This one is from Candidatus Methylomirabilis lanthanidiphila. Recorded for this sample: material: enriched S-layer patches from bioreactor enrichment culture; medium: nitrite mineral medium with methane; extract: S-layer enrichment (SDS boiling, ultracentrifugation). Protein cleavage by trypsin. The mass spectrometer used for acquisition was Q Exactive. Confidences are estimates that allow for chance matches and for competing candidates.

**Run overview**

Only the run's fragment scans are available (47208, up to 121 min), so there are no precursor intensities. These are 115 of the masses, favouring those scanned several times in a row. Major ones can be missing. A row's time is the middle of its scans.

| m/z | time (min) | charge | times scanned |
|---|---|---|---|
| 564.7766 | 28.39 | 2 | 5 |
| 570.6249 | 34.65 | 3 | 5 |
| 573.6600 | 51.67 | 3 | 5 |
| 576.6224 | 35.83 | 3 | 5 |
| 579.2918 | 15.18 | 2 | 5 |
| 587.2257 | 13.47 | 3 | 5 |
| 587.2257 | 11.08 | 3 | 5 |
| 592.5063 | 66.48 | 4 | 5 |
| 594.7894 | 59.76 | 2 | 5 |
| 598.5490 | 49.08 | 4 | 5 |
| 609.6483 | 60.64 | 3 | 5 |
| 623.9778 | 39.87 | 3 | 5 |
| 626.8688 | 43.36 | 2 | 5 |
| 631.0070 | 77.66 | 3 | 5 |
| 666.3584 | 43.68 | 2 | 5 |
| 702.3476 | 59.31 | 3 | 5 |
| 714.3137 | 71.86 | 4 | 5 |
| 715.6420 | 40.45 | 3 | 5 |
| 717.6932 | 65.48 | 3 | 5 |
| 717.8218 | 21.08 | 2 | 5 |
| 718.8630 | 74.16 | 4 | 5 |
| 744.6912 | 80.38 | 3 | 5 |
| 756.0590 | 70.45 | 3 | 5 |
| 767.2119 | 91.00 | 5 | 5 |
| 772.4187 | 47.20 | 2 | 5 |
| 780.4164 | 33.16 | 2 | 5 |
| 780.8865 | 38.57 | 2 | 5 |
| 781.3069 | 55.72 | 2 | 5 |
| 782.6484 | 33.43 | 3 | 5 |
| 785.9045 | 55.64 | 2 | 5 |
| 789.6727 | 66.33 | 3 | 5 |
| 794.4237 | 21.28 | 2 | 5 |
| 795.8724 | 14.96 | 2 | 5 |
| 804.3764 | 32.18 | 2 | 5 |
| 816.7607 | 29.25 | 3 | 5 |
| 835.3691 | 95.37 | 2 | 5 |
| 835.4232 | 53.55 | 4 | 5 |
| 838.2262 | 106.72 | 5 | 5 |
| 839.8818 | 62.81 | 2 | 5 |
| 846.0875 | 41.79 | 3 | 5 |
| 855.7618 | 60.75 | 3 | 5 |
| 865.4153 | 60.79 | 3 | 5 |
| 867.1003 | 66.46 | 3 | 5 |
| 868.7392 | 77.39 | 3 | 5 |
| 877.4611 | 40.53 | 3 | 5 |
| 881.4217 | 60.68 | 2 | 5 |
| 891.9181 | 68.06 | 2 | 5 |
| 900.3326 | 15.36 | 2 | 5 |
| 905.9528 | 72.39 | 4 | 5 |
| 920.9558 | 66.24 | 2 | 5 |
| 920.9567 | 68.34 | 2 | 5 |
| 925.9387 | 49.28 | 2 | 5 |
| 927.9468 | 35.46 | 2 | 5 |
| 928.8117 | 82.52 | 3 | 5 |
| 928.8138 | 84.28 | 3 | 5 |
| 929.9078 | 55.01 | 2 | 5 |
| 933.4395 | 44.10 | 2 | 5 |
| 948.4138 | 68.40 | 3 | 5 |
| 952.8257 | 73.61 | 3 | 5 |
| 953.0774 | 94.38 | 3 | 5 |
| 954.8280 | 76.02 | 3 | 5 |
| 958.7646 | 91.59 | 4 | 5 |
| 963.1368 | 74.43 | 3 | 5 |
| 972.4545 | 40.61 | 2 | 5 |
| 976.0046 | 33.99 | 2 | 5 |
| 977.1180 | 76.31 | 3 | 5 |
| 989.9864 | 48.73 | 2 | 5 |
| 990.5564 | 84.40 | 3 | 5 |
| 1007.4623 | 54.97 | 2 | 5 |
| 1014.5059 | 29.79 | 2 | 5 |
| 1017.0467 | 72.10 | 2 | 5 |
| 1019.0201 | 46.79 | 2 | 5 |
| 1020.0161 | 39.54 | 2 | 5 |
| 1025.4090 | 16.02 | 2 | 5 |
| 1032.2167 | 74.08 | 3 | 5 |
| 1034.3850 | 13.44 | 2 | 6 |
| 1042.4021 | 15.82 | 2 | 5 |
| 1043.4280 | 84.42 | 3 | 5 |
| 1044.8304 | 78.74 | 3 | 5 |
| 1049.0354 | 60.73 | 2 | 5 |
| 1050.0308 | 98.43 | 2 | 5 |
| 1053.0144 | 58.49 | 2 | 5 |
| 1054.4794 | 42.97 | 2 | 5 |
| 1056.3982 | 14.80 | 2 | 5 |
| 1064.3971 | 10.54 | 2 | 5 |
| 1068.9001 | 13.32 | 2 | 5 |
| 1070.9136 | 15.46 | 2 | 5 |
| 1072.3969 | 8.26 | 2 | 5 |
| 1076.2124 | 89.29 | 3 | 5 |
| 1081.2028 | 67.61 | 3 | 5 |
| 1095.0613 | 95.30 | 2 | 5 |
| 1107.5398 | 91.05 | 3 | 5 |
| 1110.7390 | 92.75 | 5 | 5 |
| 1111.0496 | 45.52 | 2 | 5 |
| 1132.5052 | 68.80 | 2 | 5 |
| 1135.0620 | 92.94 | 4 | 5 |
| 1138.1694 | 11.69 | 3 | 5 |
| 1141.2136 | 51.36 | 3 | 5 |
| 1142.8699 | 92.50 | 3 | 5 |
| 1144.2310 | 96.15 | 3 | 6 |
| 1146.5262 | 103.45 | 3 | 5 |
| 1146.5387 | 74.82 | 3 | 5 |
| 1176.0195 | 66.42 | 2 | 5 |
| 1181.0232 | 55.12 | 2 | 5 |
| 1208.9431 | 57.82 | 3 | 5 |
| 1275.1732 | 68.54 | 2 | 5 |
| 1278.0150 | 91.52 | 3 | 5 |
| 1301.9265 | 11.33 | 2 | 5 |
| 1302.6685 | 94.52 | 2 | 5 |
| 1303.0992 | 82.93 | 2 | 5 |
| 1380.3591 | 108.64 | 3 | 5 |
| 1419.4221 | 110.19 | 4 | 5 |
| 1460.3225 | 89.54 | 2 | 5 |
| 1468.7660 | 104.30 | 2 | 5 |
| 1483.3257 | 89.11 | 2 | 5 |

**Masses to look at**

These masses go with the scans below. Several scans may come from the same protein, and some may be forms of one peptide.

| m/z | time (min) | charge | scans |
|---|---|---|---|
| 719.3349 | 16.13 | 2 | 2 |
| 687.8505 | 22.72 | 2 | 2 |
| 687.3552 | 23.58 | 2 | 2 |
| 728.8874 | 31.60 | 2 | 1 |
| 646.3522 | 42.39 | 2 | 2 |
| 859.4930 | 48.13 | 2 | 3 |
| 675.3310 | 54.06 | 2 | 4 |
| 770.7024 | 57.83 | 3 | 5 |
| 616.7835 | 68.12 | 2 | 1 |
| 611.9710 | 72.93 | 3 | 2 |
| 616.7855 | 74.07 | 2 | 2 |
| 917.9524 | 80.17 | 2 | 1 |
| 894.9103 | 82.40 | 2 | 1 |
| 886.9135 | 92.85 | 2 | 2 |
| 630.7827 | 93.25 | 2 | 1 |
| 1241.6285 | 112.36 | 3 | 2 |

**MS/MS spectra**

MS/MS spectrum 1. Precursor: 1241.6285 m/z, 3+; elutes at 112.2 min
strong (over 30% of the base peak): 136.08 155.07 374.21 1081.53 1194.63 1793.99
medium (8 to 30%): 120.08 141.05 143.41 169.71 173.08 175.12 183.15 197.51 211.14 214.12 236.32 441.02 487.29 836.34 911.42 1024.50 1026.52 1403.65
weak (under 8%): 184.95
Fragment annotation: 175.12 is y1 +R | 911.42 is y7 | 1024.50 is y8 +I | 1081.53 is y9 +G | 1194.63 is y10 +I | 1793.99 is y15 | 1403.65 is b12 | 183.15 is PI-28 internal | 211.14 is PI internal | 374.21 is YPI internal | 487.29 is PIYI internal | 120.08 is imm(F) | 136.08 is imm(Y)
Suggested sequence: DTDFTPSHIIEFYLSYPIYIIIGINAYMWAR
Reliability: 0.60
Competing matches: other (prob. 0.40)
Source protein: Methane monooxygenase (MELA_03065, A0A564ZMU9), if the peptide is right

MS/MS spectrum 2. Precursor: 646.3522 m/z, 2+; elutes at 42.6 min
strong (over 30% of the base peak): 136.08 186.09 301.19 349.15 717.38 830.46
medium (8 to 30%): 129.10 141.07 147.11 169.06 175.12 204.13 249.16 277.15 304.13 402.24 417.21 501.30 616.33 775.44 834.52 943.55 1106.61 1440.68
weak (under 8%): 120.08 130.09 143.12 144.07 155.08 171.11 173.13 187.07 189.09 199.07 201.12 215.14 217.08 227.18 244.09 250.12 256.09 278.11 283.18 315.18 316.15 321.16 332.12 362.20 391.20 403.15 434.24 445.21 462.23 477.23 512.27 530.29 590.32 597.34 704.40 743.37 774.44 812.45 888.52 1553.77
Fragment annotation: 147.11 is y1 +K | 204.13 is y2 +G | 301.19 is y3 +P | 402.24 is y4 +T | 501.30 is y5 +V | 616.33 is y6 +D | 717.38 is y7 +T | 830.46 is y8 +L | 943.55 is y9 +L | 1106.61 is y10 +Y | 186.09 is b2 +AN | 349.15 is b3 +Y | 462.23 is b4 +L | 129.10 is y1-18 | 130.09 is y1-17 | 283.18 is y3-18 | 812.45 is y8-18 | 169.06 is b2-17 | 332.12 is b3-17 | 445.21 is b4-17 | 321.16 is a3 | 434.24 is a4 | 155.08 is PG internal | 173.13 is VT-28 internal | 189.09 is TD-28 internal | 199.07 is TD-18 internal | 201.12 is VT internal | 215.14 is LT internal | 217.08 is TD internal | 227.18 is LL internal | 249.16 is YL-28 internal | 250.12 is NY-28 internal | 277.15 is YL internal | 278.11 is NY internal | 316.15 is TDV internal | 391.20 is NYL internal | 136.08 is imm(Y)
Suggested sequence: ANYLLTDVTPGK
Reliability: 0.99
Competing matches: nothing close
Source protein: Phosphate-selective porin O and P (MELA_02437, A0A564ZLJ6)

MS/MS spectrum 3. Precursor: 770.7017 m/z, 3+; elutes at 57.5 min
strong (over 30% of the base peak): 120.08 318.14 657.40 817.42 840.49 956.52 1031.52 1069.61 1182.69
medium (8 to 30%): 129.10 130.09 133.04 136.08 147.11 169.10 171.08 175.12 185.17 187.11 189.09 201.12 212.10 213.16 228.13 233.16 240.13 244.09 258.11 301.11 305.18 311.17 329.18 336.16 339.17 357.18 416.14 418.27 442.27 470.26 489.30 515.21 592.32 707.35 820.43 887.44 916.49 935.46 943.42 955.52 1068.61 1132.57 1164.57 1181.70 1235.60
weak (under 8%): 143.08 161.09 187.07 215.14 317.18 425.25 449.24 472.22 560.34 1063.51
Fragment annotation: 175.12 is y1 +R | 592.32 is y5 | 707.35 is y6 +D | 820.43 is y7 +L | 935.46 is y8 +D | 1063.51 is y9 +Q | 1164.57 is y10 +T | 1235.60 is y11 +A | 943.42 is b8 | 472.22 is b8^2 | 136.08 is imm(Y)
Suggested sequence: HQYSLEQGMATQDLDFAAQR picked at isotope +1
Reliability: 0.90
Competing matches: nothing close
Source protein: Phosphate-selective porin O and P (MELA_02437, A0A564ZLJ6)

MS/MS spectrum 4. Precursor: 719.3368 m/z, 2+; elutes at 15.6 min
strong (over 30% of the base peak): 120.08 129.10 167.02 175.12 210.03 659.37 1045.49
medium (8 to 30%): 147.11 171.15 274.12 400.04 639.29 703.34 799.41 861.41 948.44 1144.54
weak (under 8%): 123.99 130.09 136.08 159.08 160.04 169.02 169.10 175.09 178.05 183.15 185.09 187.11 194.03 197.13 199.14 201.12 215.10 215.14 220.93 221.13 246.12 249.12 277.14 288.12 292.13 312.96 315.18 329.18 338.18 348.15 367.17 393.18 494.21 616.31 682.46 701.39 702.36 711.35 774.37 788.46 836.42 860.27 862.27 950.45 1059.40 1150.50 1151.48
Fragment annotation: 175.12 is y1 +R | 616.31 is y5 | 703.34 is y6 +S | 774.37 is y7 +A | 861.41 is y8 +S | 948.44 is y9 +S | 1045.49 is y10 +P | 292.13 is b3 +GSF | 393.18 is b4 +T | 274.12 is b3-18 | 120.08 is imm(F)
Suggested sequence: GSFTPSSASPNTER
Reliability: 0.99
Competing matches: nothing close
Source protein: Phosphate-selective porin O and P (MELA_02437, A0A564ZLJ6)

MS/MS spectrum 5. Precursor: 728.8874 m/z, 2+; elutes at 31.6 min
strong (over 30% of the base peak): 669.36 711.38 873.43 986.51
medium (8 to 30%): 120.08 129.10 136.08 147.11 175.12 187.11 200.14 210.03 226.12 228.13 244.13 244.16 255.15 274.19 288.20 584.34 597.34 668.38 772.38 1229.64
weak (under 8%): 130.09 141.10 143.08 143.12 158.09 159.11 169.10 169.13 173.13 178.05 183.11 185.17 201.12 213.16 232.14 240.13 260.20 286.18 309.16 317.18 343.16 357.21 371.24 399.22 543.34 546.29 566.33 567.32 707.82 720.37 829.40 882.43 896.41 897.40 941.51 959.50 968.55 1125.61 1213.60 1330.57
Fragment annotation: 175.12 is y1 +R | 288.20 is y2 +L | 546.29 is y4 +EE | 772.38 is y6 +PE | 873.43 is y7 +T | 986.51 is y8 +I | 1229.64 is y10 +DK | 228.13 is b2 +NL | 343.16 is b3 +D | 584.34 is b5 +KI | 158.09 is y1-17 | 566.33 is b5-18 | 567.32 is b5-17 | 200.14 is a2 | 720.37 is parent-17^2 | 357.21 is LDK internal
Suggested sequence: NLDKITPEEELR
Reliability: 0.99
Competing matches: nothing close
Source protein: Methane monooxygenase (MELA_03065, A0A564ZMU9)

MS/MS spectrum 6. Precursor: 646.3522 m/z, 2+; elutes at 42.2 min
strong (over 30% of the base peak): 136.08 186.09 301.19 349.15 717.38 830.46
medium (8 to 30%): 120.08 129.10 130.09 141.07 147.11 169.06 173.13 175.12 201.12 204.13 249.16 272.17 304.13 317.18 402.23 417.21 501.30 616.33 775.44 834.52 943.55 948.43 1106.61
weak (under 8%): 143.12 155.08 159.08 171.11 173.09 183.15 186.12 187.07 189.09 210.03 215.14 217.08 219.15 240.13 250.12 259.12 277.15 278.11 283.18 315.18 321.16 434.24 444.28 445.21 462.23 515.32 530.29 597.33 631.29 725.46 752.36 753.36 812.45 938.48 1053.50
Same precursor as scan 2 and at about the same time. The peaks in common include that scan's y3, y4, y5, y6, y7, y8, y9 and y10.
Fragment annotation: 147.11 is y1 +K | 204.13 is y2 +G | 301.19 is y3 +P | 402.23 is y4 +T | 501.30 is y5 +V | 616.33 is y6 +D | 717.38 is y7 +T | 830.46 is y8 +L | 943.55 is y9 +L | 1106.61 is y10 +Y | 186.09 is b2 +AN | 349.15 is b3 +Y | 462.23 is b4 +L | 129.10 is y1-18 | 130.09 is y1-17 | 186.12 is y2-18 | 283.18 is y3-18 | 812.45 is y8-18 | 169.06 is b2-17 | 445.21 is b4-17 | 321.16 is a3 | 434.24 is a4 | 155.08 is PG internal | 173.13 is VT-28 internal | 189.09 is TD-28 internal | 201.12 is VT internal | 215.14 is LT internal | 217.08 is TD internal | 249.16 is YL-28 internal | 250.12 is NY-28 internal | 277.15 is YL internal | 278.11 is NY internal | 136.08 is imm(Y)
Suggested sequence: ANYLLTDVTPGK
Reliability: 0.99
Competing matches: nothing close
Source protein: Phosphate-selective porin O and P (MELA_02437, A0A564ZLJ6)

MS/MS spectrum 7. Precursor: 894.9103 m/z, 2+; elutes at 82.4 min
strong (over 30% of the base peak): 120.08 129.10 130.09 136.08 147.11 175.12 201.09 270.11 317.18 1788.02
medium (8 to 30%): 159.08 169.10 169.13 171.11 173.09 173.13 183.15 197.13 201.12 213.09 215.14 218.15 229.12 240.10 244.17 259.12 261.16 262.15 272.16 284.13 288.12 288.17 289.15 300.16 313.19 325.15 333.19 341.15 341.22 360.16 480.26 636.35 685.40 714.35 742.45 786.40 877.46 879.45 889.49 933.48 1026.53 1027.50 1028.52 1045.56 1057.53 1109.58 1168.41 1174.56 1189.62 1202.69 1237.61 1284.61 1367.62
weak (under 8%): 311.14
Fragment annotation: 147.11 is y1 +K | 333.19 is y2 +W | 480.26 is y3 +F | 636.35 is y5 +GV | 879.45 is y7 +GW | 1026.53 is y8 +F | 201.09 is b2 +AE | 288.12 is b3 +S | 129.10 is y1-18 | 130.09 is y1-17 | 270.11 is b3-18 | 341.15 is b4-18 | 173.09 is a2
Suggested sequence: AESAEQM(+15.99)FGWGVFWK
Reliability: 0.99
Competing matches: nothing close
Source protein: Methane monooxygenase (MELA_03065, A0A564ZMU9)

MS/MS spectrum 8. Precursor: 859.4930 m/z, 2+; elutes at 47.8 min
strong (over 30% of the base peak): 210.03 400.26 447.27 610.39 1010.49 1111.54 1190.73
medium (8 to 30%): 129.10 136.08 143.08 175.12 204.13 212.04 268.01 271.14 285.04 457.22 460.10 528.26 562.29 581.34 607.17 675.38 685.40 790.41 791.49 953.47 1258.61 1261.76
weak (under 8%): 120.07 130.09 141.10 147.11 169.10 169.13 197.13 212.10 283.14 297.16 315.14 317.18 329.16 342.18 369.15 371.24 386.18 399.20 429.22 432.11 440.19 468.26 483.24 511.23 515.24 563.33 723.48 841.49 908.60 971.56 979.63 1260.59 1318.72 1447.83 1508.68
Fragment annotation: 147.11 is y1 +K | 204.13 is y2 +G | 400.26 is y4 +PV | 610.39 is y6 +PL | 723.48 is y7 +L | 908.60 is y9 +GK | 979.63 is y10 +A | 1190.73 is y12 +PN | 1261.76 is y13 +A | 1447.83 is y14 +W | 143.08 is b2 +AA | 271.14 is b3 +Q | 457.22 is b4 +W | 528.26 is b5 +A | 1318.72 is b13 | 129.10 is y1-18 | 130.09 is y1-17 | 440.19 is b4-17 | 511.23 is b5-17 | 429.22 is a4 | 283.14 is APN internal | 386.18 is AQW internal | 468.26 is PNAGK internal | 483.24 is QWAP internal | 581.34 is PNAGKL internal
Suggested sequence: AAQWAPNAGKLPLPVGK
Reliability: 0.99
Competing matches: nothing close
Source protein: Methane monooxygenase (MELA_03065, A0A564ZMU9)

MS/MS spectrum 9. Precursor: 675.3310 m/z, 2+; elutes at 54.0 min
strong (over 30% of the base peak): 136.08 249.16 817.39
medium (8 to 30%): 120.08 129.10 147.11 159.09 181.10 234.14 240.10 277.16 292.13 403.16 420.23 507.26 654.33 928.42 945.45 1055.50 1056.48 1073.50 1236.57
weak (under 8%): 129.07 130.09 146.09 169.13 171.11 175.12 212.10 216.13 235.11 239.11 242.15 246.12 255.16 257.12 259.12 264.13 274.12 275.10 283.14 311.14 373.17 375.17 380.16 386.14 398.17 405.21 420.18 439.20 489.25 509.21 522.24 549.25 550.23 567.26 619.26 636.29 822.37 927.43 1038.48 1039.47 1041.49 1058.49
Fragment annotation: 147.11 is y1 +K | 234.14 is y2 +S | 507.26 is y4 +SW | 654.33 is y5 +F | 817.39 is y6 +Y | 945.45 is y7 +Q | 1073.50 is y8 +Q | 1236.57 is y9 +Y | 277.16 is b2 +IY | 405.21 is b3 +Q | 129.10 is y1-18 | 130.09 is y1-17 | 216.13 is y2-18 | 489.25 is y4-18 | 927.43 is y7-18 | 928.42 is y7-17 | 1055.50 is y8-18 | 1056.48 is y8-17 | 249.16 is a2 | 235.11 is FS internal | 246.12 is SW-28 internal | 257.12 is QQ internal | 264.13 is YQ-28 internal | 274.12 is SW internal | 283.14 is YF-28 internal | 292.13 is YQ internal | 311.14 is YF internal | 380.16 is YFS-18 internal | 398.17 is YFS internal | 439.20 is QYF internal | 567.26 is QQYF internal | 120.08 is imm(F) | 136.08 is imm(Y) | 159.09 is imm(W)
Suggested sequence: IYQQYFSWSK
Reliability: 0.99
Competing matches: nothing close
Source protein: Methane monooxygenase (MELA_03065, A0A564ZMU9)

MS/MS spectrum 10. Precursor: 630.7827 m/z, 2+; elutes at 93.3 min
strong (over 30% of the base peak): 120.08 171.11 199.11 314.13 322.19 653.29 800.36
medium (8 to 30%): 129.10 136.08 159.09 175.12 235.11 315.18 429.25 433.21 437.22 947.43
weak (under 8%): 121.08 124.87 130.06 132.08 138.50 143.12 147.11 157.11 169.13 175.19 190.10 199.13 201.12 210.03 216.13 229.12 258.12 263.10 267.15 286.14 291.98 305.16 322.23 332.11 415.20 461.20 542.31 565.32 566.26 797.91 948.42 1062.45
Fragment annotation: 175.12 is y1 +R | 322.19 is y2 +F | 437.22 is y3 +D | 566.26 is y4 +E | 653.29 is y5 +S | 800.36 is y6 +F | 947.43 is y7 +F | 1062.45 is y8 +D | 199.11 is b2 +(+27.99)-GL | 314.13 is b3 +D | 461.20 is b4 +F | 157.11 is y1-18 | 305.16 is y2-17 | 171.11 is a2 | 286.14 is a3 | 433.21 is a4 | 201.12 is LD-28 internal | 229.12 is LD internal | 235.11 is FS internal | 263.10 is DF internal | 332.11 is SED internal
Suggested sequence: (+27.99)-GLDFFSEDFR
Reliability: 0.90
Competing matches: nothing close
Source protein: Methane monooxygenase (MELA_03065, A0A564ZMU9)

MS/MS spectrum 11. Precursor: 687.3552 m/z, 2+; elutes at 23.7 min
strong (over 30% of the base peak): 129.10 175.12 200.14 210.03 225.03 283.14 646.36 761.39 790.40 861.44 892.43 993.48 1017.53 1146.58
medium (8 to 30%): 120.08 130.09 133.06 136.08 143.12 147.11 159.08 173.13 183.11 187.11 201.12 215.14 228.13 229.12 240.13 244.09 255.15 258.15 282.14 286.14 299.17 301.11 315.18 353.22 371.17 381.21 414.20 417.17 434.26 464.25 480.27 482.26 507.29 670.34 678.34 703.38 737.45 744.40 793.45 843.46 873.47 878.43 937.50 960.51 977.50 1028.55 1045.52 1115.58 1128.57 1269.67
Fragment annotation: 175.12 is y1 +R | 703.38 is y6 | 790.40 is y7 +S | 861.44 is y8 +A | 960.51 is y9 +V | 1017.53 is y10 +G | 229.12 is b2 +ID | 414.20 is b4 +QG | 1128.57 is y11-17 | 201.12 is a2 | 228.13 is GVA internal | 240.13 is VAS-18 internal | 258.15 is VAS internal | 299.17 is GQL internal | 301.11 is DQG internal
Suggested sequence: IDQGVASGQLTER
Reliability: 0.99
Competing matches: nothing close
Source protein: Uncharacterized protein (MELA_00890, A0A564ZHX6)

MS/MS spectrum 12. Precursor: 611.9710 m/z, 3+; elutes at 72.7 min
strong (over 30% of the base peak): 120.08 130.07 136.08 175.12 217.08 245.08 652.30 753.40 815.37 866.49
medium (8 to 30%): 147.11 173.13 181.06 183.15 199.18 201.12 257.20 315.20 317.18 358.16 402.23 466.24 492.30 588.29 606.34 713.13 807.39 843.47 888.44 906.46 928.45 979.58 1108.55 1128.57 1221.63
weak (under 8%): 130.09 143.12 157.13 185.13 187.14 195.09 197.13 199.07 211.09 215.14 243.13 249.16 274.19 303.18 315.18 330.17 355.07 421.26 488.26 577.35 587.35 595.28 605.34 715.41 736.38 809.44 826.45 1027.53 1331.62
Fragment annotation: nothing assigned
Suggested sequence: not identified

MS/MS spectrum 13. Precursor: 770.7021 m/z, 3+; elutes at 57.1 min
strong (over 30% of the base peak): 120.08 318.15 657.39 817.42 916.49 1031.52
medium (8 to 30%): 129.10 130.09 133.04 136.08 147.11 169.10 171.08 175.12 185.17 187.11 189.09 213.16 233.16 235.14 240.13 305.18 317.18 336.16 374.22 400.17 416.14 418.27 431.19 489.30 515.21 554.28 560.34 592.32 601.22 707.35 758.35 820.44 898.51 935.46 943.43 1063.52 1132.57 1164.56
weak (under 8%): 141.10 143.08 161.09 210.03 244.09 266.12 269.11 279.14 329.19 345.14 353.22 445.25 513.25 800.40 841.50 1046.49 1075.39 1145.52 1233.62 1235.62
Fragment annotation: 175.12 is y1 +R | 374.22 is y3 +AQ | 445.25 is y4 +A | 592.32 is y5 +F | 707.35 is y6 +D | 820.44 is y7 +L | 935.46 is y8 +D | 1063.52 is y9 +Q | 1164.56 is y10 +T | 1235.62 is y11 +A | 266.12 is b2 +HQ | 758.35 is b6 | 943.43 is b8 +QG | 1145.52 is b10 +MA | 1046.49 is y9-17 | 136.08 is imm(Y)
Suggested sequence: HQYSLEQGMATQDLDFAAQR picked at isotope +1
Reliability: 0.90
Competing matches: nothing close
Source protein: Phosphate-selective porin O and P (MELA_02437, A0A564ZLJ6)

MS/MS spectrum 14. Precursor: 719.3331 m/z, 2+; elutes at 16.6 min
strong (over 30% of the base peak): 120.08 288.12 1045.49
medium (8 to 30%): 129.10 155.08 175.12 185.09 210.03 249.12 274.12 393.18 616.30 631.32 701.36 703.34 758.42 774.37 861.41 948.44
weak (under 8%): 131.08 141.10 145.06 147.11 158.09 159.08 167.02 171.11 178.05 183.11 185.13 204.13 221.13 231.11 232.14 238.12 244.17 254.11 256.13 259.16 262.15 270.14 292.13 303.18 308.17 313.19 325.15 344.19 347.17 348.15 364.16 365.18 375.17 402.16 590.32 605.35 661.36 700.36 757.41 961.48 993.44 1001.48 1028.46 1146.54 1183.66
The same precursor as scan 4. Shared peaks include scan 4's b4, y1, y5, y6, y7, y8, y9 and y10.
Fragment annotation: 175.12 is y1 +R | 616.30 is y5 | 703.34 is y6 +S | 774.37 is y7 +A | 861.41 is y8 +S | 948.44 is y9 +S | 1045.49 is y10 +P | 1146.54 is y11 +T | 145.06 is b2 +GS | 292.13 is b3 +F | 393.18 is b4 +T | 158.09 is y1-17 | 1028.46 is y10-17 | 274.12 is b3-18 | 375.17 is b4-18 | 365.18 is a4 | 131.08 is SA-28 internal | 159.08 is SA internal | 185.09 is PS internal | 221.13 is FT-28 internal | 231.11 is FT-18 internal | 238.12 is ASP-18 internal | 249.12 is FT internal | 256.13 is ASP internal
Suggested sequence: GSFTPSSASPNTER
Reliability: 0.99
Competing matches: nothing close
Source protein: Phosphate-selective porin O and P (MELA_02437, A0A564ZLJ6)

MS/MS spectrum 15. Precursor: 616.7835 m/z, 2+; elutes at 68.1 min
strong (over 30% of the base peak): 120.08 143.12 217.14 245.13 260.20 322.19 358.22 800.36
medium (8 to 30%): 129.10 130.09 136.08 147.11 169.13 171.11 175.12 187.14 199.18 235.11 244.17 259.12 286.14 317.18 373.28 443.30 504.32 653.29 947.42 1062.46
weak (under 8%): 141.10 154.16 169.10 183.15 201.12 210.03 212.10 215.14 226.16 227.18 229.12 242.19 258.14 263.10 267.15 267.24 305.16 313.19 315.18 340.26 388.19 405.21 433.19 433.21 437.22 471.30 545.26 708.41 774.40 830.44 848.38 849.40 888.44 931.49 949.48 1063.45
Compared with scan 10, this peptide measures about 28.00 Da lighter. Shared peaks include scan 10's y1, y2, y3, y5, y6, y7 and y8. Shifted by that mass: that scan's b2 to 171.11, b3 to 286.14, b4 to 433.21.
Fragment annotation: 175.12 is y1 +R | 322.19 is y2 +F | 437.22 is y3 +D | 653.29 is y5 +SE | 800.36 is y6 +F | 947.42 is y7 +F | 1062.46 is y8 +D | 171.11 is b2 +GL | 286.14 is b3 +D | 433.21 is b4 +F | 305.16 is y2-17 | 143.12 is a2 | 258.14 is a3 | 405.21 is a4
Suggested sequence: GLDFFSEDFR
Reliability: 0.99
Competing matches: nothing close
Source protein: Methane monooxygenase (MELA_03065, A0A564ZMU9)

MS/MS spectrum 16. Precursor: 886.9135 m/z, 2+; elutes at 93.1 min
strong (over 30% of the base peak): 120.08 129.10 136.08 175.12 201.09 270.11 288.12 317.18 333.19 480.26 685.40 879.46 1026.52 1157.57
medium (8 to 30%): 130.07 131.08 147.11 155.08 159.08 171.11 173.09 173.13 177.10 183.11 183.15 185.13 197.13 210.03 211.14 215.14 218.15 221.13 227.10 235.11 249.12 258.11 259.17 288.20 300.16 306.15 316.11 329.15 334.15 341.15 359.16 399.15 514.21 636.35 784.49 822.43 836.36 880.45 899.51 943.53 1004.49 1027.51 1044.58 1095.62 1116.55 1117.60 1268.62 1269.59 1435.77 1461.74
Relative to scan 7, this peptide measures about 15.99 Da lighter. The peaks in common include scan 7's b2, b3, y1, y2, y3, y5, y7 and y8.
Fragment annotation: 147.11 is y1 +K | 333.19 is y2 +W | 480.26 is y3 +F | 636.35 is y5 +GV | 822.43 is y6 +W | 879.46 is y7 +G | 1026.52 is y8 +F | 1157.57 is y9 +M | 201.09 is b2 +AE | 288.12 is b3 +S | 359.16 is b4 +A | 129.10 is y1-18 | 1268.62 is y10-17 | 270.11 is b3-18 | 341.15 is b4-18 | 173.09 is a2 | 329.15 is AEQ internal
Suggested sequence: AESAEQMFGWGVFWK
Reliability: 0.99
Competing matches: nothing close
Source protein: Methane monooxygenase (MELA_03065, A0A564ZMU9)

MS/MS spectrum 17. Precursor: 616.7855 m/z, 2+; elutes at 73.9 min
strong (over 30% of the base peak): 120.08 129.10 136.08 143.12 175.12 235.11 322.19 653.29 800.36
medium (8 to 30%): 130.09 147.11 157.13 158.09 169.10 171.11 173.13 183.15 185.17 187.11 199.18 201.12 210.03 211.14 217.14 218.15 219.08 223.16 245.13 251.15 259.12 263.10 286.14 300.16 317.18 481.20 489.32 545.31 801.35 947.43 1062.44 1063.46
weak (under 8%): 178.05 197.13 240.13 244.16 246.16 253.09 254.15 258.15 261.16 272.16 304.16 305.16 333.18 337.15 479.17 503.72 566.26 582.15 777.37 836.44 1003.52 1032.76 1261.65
Same precursor as scan 15, but 6 min later. The peaks in common include scan 15's b2, b3, y1, y2, y5, y6, y7 and y8.
Fragment annotation: 175.12 is y1 +R | 322.19 is y2 +F | 566.26 is y4 +ED | 653.29 is y5 +S | 800.36 is y6 +F | 947.43 is y7 +F | 1062.44 is y8 +D | 171.11 is b2 +GL | 286.14 is b3 +D | 158.09 is y1-17 | 305.16 is y2-17 | 143.12 is a2 | 258.15 is a3 | 479.17 is FSED internal
Suggested sequence: GLDFFSEDFR
Reliability: 0.99
Competing matches: nothing close
Source protein: Methane monooxygenase (MELA_03065, A0A564ZMU9)

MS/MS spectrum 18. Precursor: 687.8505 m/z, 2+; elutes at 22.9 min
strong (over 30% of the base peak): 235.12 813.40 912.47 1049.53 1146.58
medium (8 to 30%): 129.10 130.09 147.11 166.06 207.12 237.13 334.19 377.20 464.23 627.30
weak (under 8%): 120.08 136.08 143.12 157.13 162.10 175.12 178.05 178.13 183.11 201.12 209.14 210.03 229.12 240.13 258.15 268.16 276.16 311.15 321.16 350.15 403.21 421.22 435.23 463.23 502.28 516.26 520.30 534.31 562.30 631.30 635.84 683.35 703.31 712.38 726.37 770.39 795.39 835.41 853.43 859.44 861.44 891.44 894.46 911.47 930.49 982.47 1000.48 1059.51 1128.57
Fragment annotation: nothing assigned
Suggested sequence: no reliable match

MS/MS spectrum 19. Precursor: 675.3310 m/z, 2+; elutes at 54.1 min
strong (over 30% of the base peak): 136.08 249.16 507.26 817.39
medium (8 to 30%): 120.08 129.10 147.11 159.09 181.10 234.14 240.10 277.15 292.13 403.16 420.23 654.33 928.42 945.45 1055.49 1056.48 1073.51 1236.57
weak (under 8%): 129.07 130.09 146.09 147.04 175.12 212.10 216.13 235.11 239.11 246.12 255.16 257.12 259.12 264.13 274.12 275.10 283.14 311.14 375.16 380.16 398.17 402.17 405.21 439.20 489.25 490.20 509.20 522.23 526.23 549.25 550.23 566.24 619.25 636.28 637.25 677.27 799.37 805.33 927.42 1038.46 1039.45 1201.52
Same precursor as scan 9 and at about the same time. Recurring here: scan 9's y1, y2, y4, y5, y6, y7, y8 and y9.
Fragment annotation: 147.11 is y1 +K | 234.14 is y2 +S | 507.26 is y4 +SW | 654.33 is y5 +F | 817.39 is y6 +Y | 945.45 is y7 +Q | 1073.51 is y8 +Q | 1236.57 is y9 +Y | 277.15 is b2 +IY | 405.21 is b3 +Q | 129.10 is y1-18 | 130.09 is y1-17 | 216.13 is y2-18 | 489.25 is y4-18 | 928.42 is y7-17 | 1055.49 is y8-18 | 1056.48 is y8-17 | 249.16 is a2 | 235.11 is FS internal | 246.12 is SW-28 internal | 257.12 is QQ internal | 264.13 is YQ-28 internal | 274.12 is SW internal | 283.14 is YF-28 internal | 292.13 is YQ internal | 311.14 is YF internal | 380.16 is YFS-18 internal | 398.17 is YFS internal | 439.20 is QYF internal | 526.23 is QYFS internal | 136.08 is imm(Y) | 159.09 is imm(W)
Suggested sequence: IYQQYFSWSK
Reliability: 0.99
Competing matches: nothing close
Source protein: Methane monooxygenase (MELA_03065, A0A564ZMU9)

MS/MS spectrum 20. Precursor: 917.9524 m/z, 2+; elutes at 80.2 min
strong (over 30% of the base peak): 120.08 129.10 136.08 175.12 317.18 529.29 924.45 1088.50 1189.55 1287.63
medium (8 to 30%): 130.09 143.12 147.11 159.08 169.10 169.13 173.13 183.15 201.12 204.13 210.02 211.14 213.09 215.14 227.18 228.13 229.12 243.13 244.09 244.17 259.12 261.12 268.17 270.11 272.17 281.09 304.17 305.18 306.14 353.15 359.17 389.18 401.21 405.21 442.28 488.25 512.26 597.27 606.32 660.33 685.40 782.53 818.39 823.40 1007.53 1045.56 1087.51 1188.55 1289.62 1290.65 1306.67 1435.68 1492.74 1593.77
Fragment annotation: 175.12 is y1 +R | 529.29 is y4 +PWA | 660.33 is y5 +M | 823.40 is y6 +Y | 924.45 is y7 +T | 1087.51 is y8 +Y | 1188.55 is y9 +T | 1287.63 is y10 +V | 243.13 is b2 +IE | 401.21 is b4 +TG | 512.26 is y4-17 | 215.14 is a2 | 304.17 is GFV internal | 306.14 is TGF internal | 405.21 is TGFV internal | 120.08 is imm(F) | 136.08 is imm(Y)
Suggested sequence: IETGFVTYTYMPWAR
Reliability: 0.99
Competing matches: nothing close
Source protein: Phosphate-selective porin O and P (MELA_02437, A0A564ZLJ6)

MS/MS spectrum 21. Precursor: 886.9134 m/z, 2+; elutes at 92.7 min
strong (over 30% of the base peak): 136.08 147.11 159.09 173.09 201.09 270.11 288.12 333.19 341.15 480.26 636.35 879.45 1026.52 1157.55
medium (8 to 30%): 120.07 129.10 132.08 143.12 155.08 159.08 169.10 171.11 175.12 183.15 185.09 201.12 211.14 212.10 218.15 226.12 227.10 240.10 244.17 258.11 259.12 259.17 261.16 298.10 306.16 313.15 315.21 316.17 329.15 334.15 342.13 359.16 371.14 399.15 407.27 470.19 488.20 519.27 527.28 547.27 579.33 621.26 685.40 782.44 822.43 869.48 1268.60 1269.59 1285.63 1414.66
The same precursor as scan 16 and at about the same time. Shared peaks include scan 16's y1, y2, y3, y5, y6, y7, y8 and y9.
Fragment annotation: 147.11 is y1 +K | 333.19 is y2 +W | 480.26 is y3 +F | 579.33 is y4 +V | 636.35 is y5 +G | 822.43 is y6 +W | 879.45 is y7 +G | 1026.52 is y8 +F | 1157.55 is y9 +M | 1285.63 is y10 +Q | 1414.66 is y11 +E | 201.09 is b2 +AE | 288.12 is b3 +S | 359.16 is b4 +A | 488.20 is b5 +E | 129.10 is y1-18 | 316.17 is y2-17 | 1268.60 is y10-17 | 270.11 is b3-18 | 341.15 is b4-18 | 470.19 is b5-18 | 173.09 is a2 | 159.08 is SA internal | 240.10 is EQ-18 internal | 258.11 is EQ internal | 306.16 is FW-28 internal | 329.15 is AEQ internal | 334.15 is FW internal | 159.09 is imm(W)
Suggested sequence: AESAEQMFGWGVFWK
Reliability: 0.99
Competing matches: nothing close
Source protein: Methane monooxygenase (MELA_03065, A0A564ZMU9)

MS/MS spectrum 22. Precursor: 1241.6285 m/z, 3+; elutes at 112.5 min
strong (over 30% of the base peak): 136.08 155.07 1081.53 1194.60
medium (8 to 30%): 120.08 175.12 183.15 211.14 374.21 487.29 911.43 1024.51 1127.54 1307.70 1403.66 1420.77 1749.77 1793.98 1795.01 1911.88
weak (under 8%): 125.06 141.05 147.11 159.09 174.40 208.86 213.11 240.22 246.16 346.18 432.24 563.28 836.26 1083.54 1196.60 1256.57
Fragment annotation: 175.12 is y1 +R | 246.16 is y2 +A | 432.24 is y3 +W | 563.28 is y4 +M | 911.43 is y7 +NAY | 1024.51 is y8 +I | 1081.53 is y9 +G | 1194.60 is y10 +I | 1307.70 is y11 +I | 1420.77 is y12 +I | 1793.98 is y15 +PIY | 1127.54 is b10 | 1256.57 is b11 +E | 1403.66 is b12 +F | 1911.88 is b16-18 | 183.15 is PI-28 internal | 211.14 is PI internal | 346.18 is FTP internal | 374.21 is YPI internal | 487.29 is PIYI internal | 120.08 is imm(F) | 136.08 is imm(Y) | 159.09 is imm(W)
Suggested sequence: DTDFTPSHIIEFYLSYPIYIIIGINAYMWAR
Reliability: 0.90
Competing matches: nothing close
Source protein: Methane monooxygenase (MELA_03065, A0A564ZMU9)

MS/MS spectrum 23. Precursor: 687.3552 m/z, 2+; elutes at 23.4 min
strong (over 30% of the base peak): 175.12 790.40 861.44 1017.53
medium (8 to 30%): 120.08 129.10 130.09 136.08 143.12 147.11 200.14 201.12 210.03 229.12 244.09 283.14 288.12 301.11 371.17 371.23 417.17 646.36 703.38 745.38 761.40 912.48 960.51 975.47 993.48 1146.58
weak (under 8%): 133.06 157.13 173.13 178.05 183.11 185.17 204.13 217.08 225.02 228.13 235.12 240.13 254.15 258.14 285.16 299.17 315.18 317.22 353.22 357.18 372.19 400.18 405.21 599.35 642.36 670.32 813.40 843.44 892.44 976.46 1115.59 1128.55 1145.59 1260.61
The same precursor as scan 11 and at about the same time. The peaks in common include scan 11's b2, y1, y6, y7, y8, y9 and y10.
Fragment annotation: 175.12 is y1 +R | 405.21 is y3 +TE | 646.36 is y5 +QL | 703.38 is y6 +G | 790.40 is y7 +S | 861.44 is y8 +A | 960.51 is y9 +V | 1017.53 is y10 +G | 1145.59 is y11 +Q | 1260.61 is y12 +D | 229.12 is b2 +ID | 357.18 is b3 +Q | 843.44 is y8-18 | 1128.55 is y11-17 | 201.12 is a2 | 228.13 is GVA internal | 240.13 is VAS-18 internal | 244.09 is DQ internal | 258.14 is VAS internal | 285.16 is QGV internal | 299.17 is GQL internal | 301.11 is DQG internal | 400.18 is DQGV internal
Suggested sequence: IDQGVASGQLTER
Reliability: 0.99
Competing matches: nothing close
Source protein: Uncharacterized protein (MELA_00890, A0A564ZHX6)

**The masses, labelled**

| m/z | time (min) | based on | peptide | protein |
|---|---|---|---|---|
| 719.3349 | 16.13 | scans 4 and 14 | GSFTPSSASPNTER | Phosphate-selective porin O and P (A0A564ZLJ6) |
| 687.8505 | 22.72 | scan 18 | unassigned | - |
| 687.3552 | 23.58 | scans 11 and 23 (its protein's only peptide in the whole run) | IDQGVASGQLTER | Uncharacterized protein (A0A564ZHX6) (rests on one peptide) |
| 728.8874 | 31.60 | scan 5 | NLDKITPEEELR | Methane monooxygenase (A0A564ZMU9) |
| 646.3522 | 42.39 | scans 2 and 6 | ANYLLTDVTPGK | Phosphate-selective porin O and P (A0A564ZLJ6) |
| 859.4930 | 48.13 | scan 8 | AAQWAPNAGKLPLPVGK | Methane monooxygenase (A0A564ZMU9) |
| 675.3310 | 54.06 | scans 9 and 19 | IYQQYFSWSK | Methane monooxygenase (A0A564ZMU9) |
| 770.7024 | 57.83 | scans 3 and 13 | HQYSLEQGMATQDLDFAAQR picked at isotope +1 | Phosphate-selective porin O and P (A0A564ZLJ6) |
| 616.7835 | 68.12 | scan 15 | GLDFFSEDFR | Methane monooxygenase (A0A564ZMU9) |
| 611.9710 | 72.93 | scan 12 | unassigned | - |
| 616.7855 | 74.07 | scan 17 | GLDFFSEDFR | Methane monooxygenase (A0A564ZMU9) |
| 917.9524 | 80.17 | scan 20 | IETGFVTYTYMPWAR | Phosphate-selective porin O and P (A0A564ZLJ6) |
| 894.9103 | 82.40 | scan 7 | AESAEQM(+15.99)FGWGVFWK | Methane monooxygenase (A0A564ZMU9) |
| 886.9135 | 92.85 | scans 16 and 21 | AESAEQMFGWGVFWK | Methane monooxygenase (A0A564ZMU9) |
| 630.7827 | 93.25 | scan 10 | (+27.99)-GLDFFSEDFR | Methane monooxygenase (A0A564ZMU9) |
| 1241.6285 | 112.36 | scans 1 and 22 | DTDFTPSHIIEFYLSYPIYIIIGINAYMWAR | Methane monooxygenase (A0A564ZMU9) |

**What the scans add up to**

- Scans 2, 3, 4, 6, 13, 14 and 20: 4 peptides of Phosphate-selective porin O and P (MELA_02437, A0A564ZLJ6). These scans cover residues 185-199, 207-226, 441-454 and 477-488 of its 513 residues.
- Scans 5, 7, 8, 9, 10, 15, 16, 17, 19, 21 and 22: 6 peptides of Methane monooxygenase (MELA_03065, A0A564ZMU9). These scans cover residues 15-29, 43-62, 94-105, 142-172 and 257-273 of its 274 residues. Scan 1 may belong here too.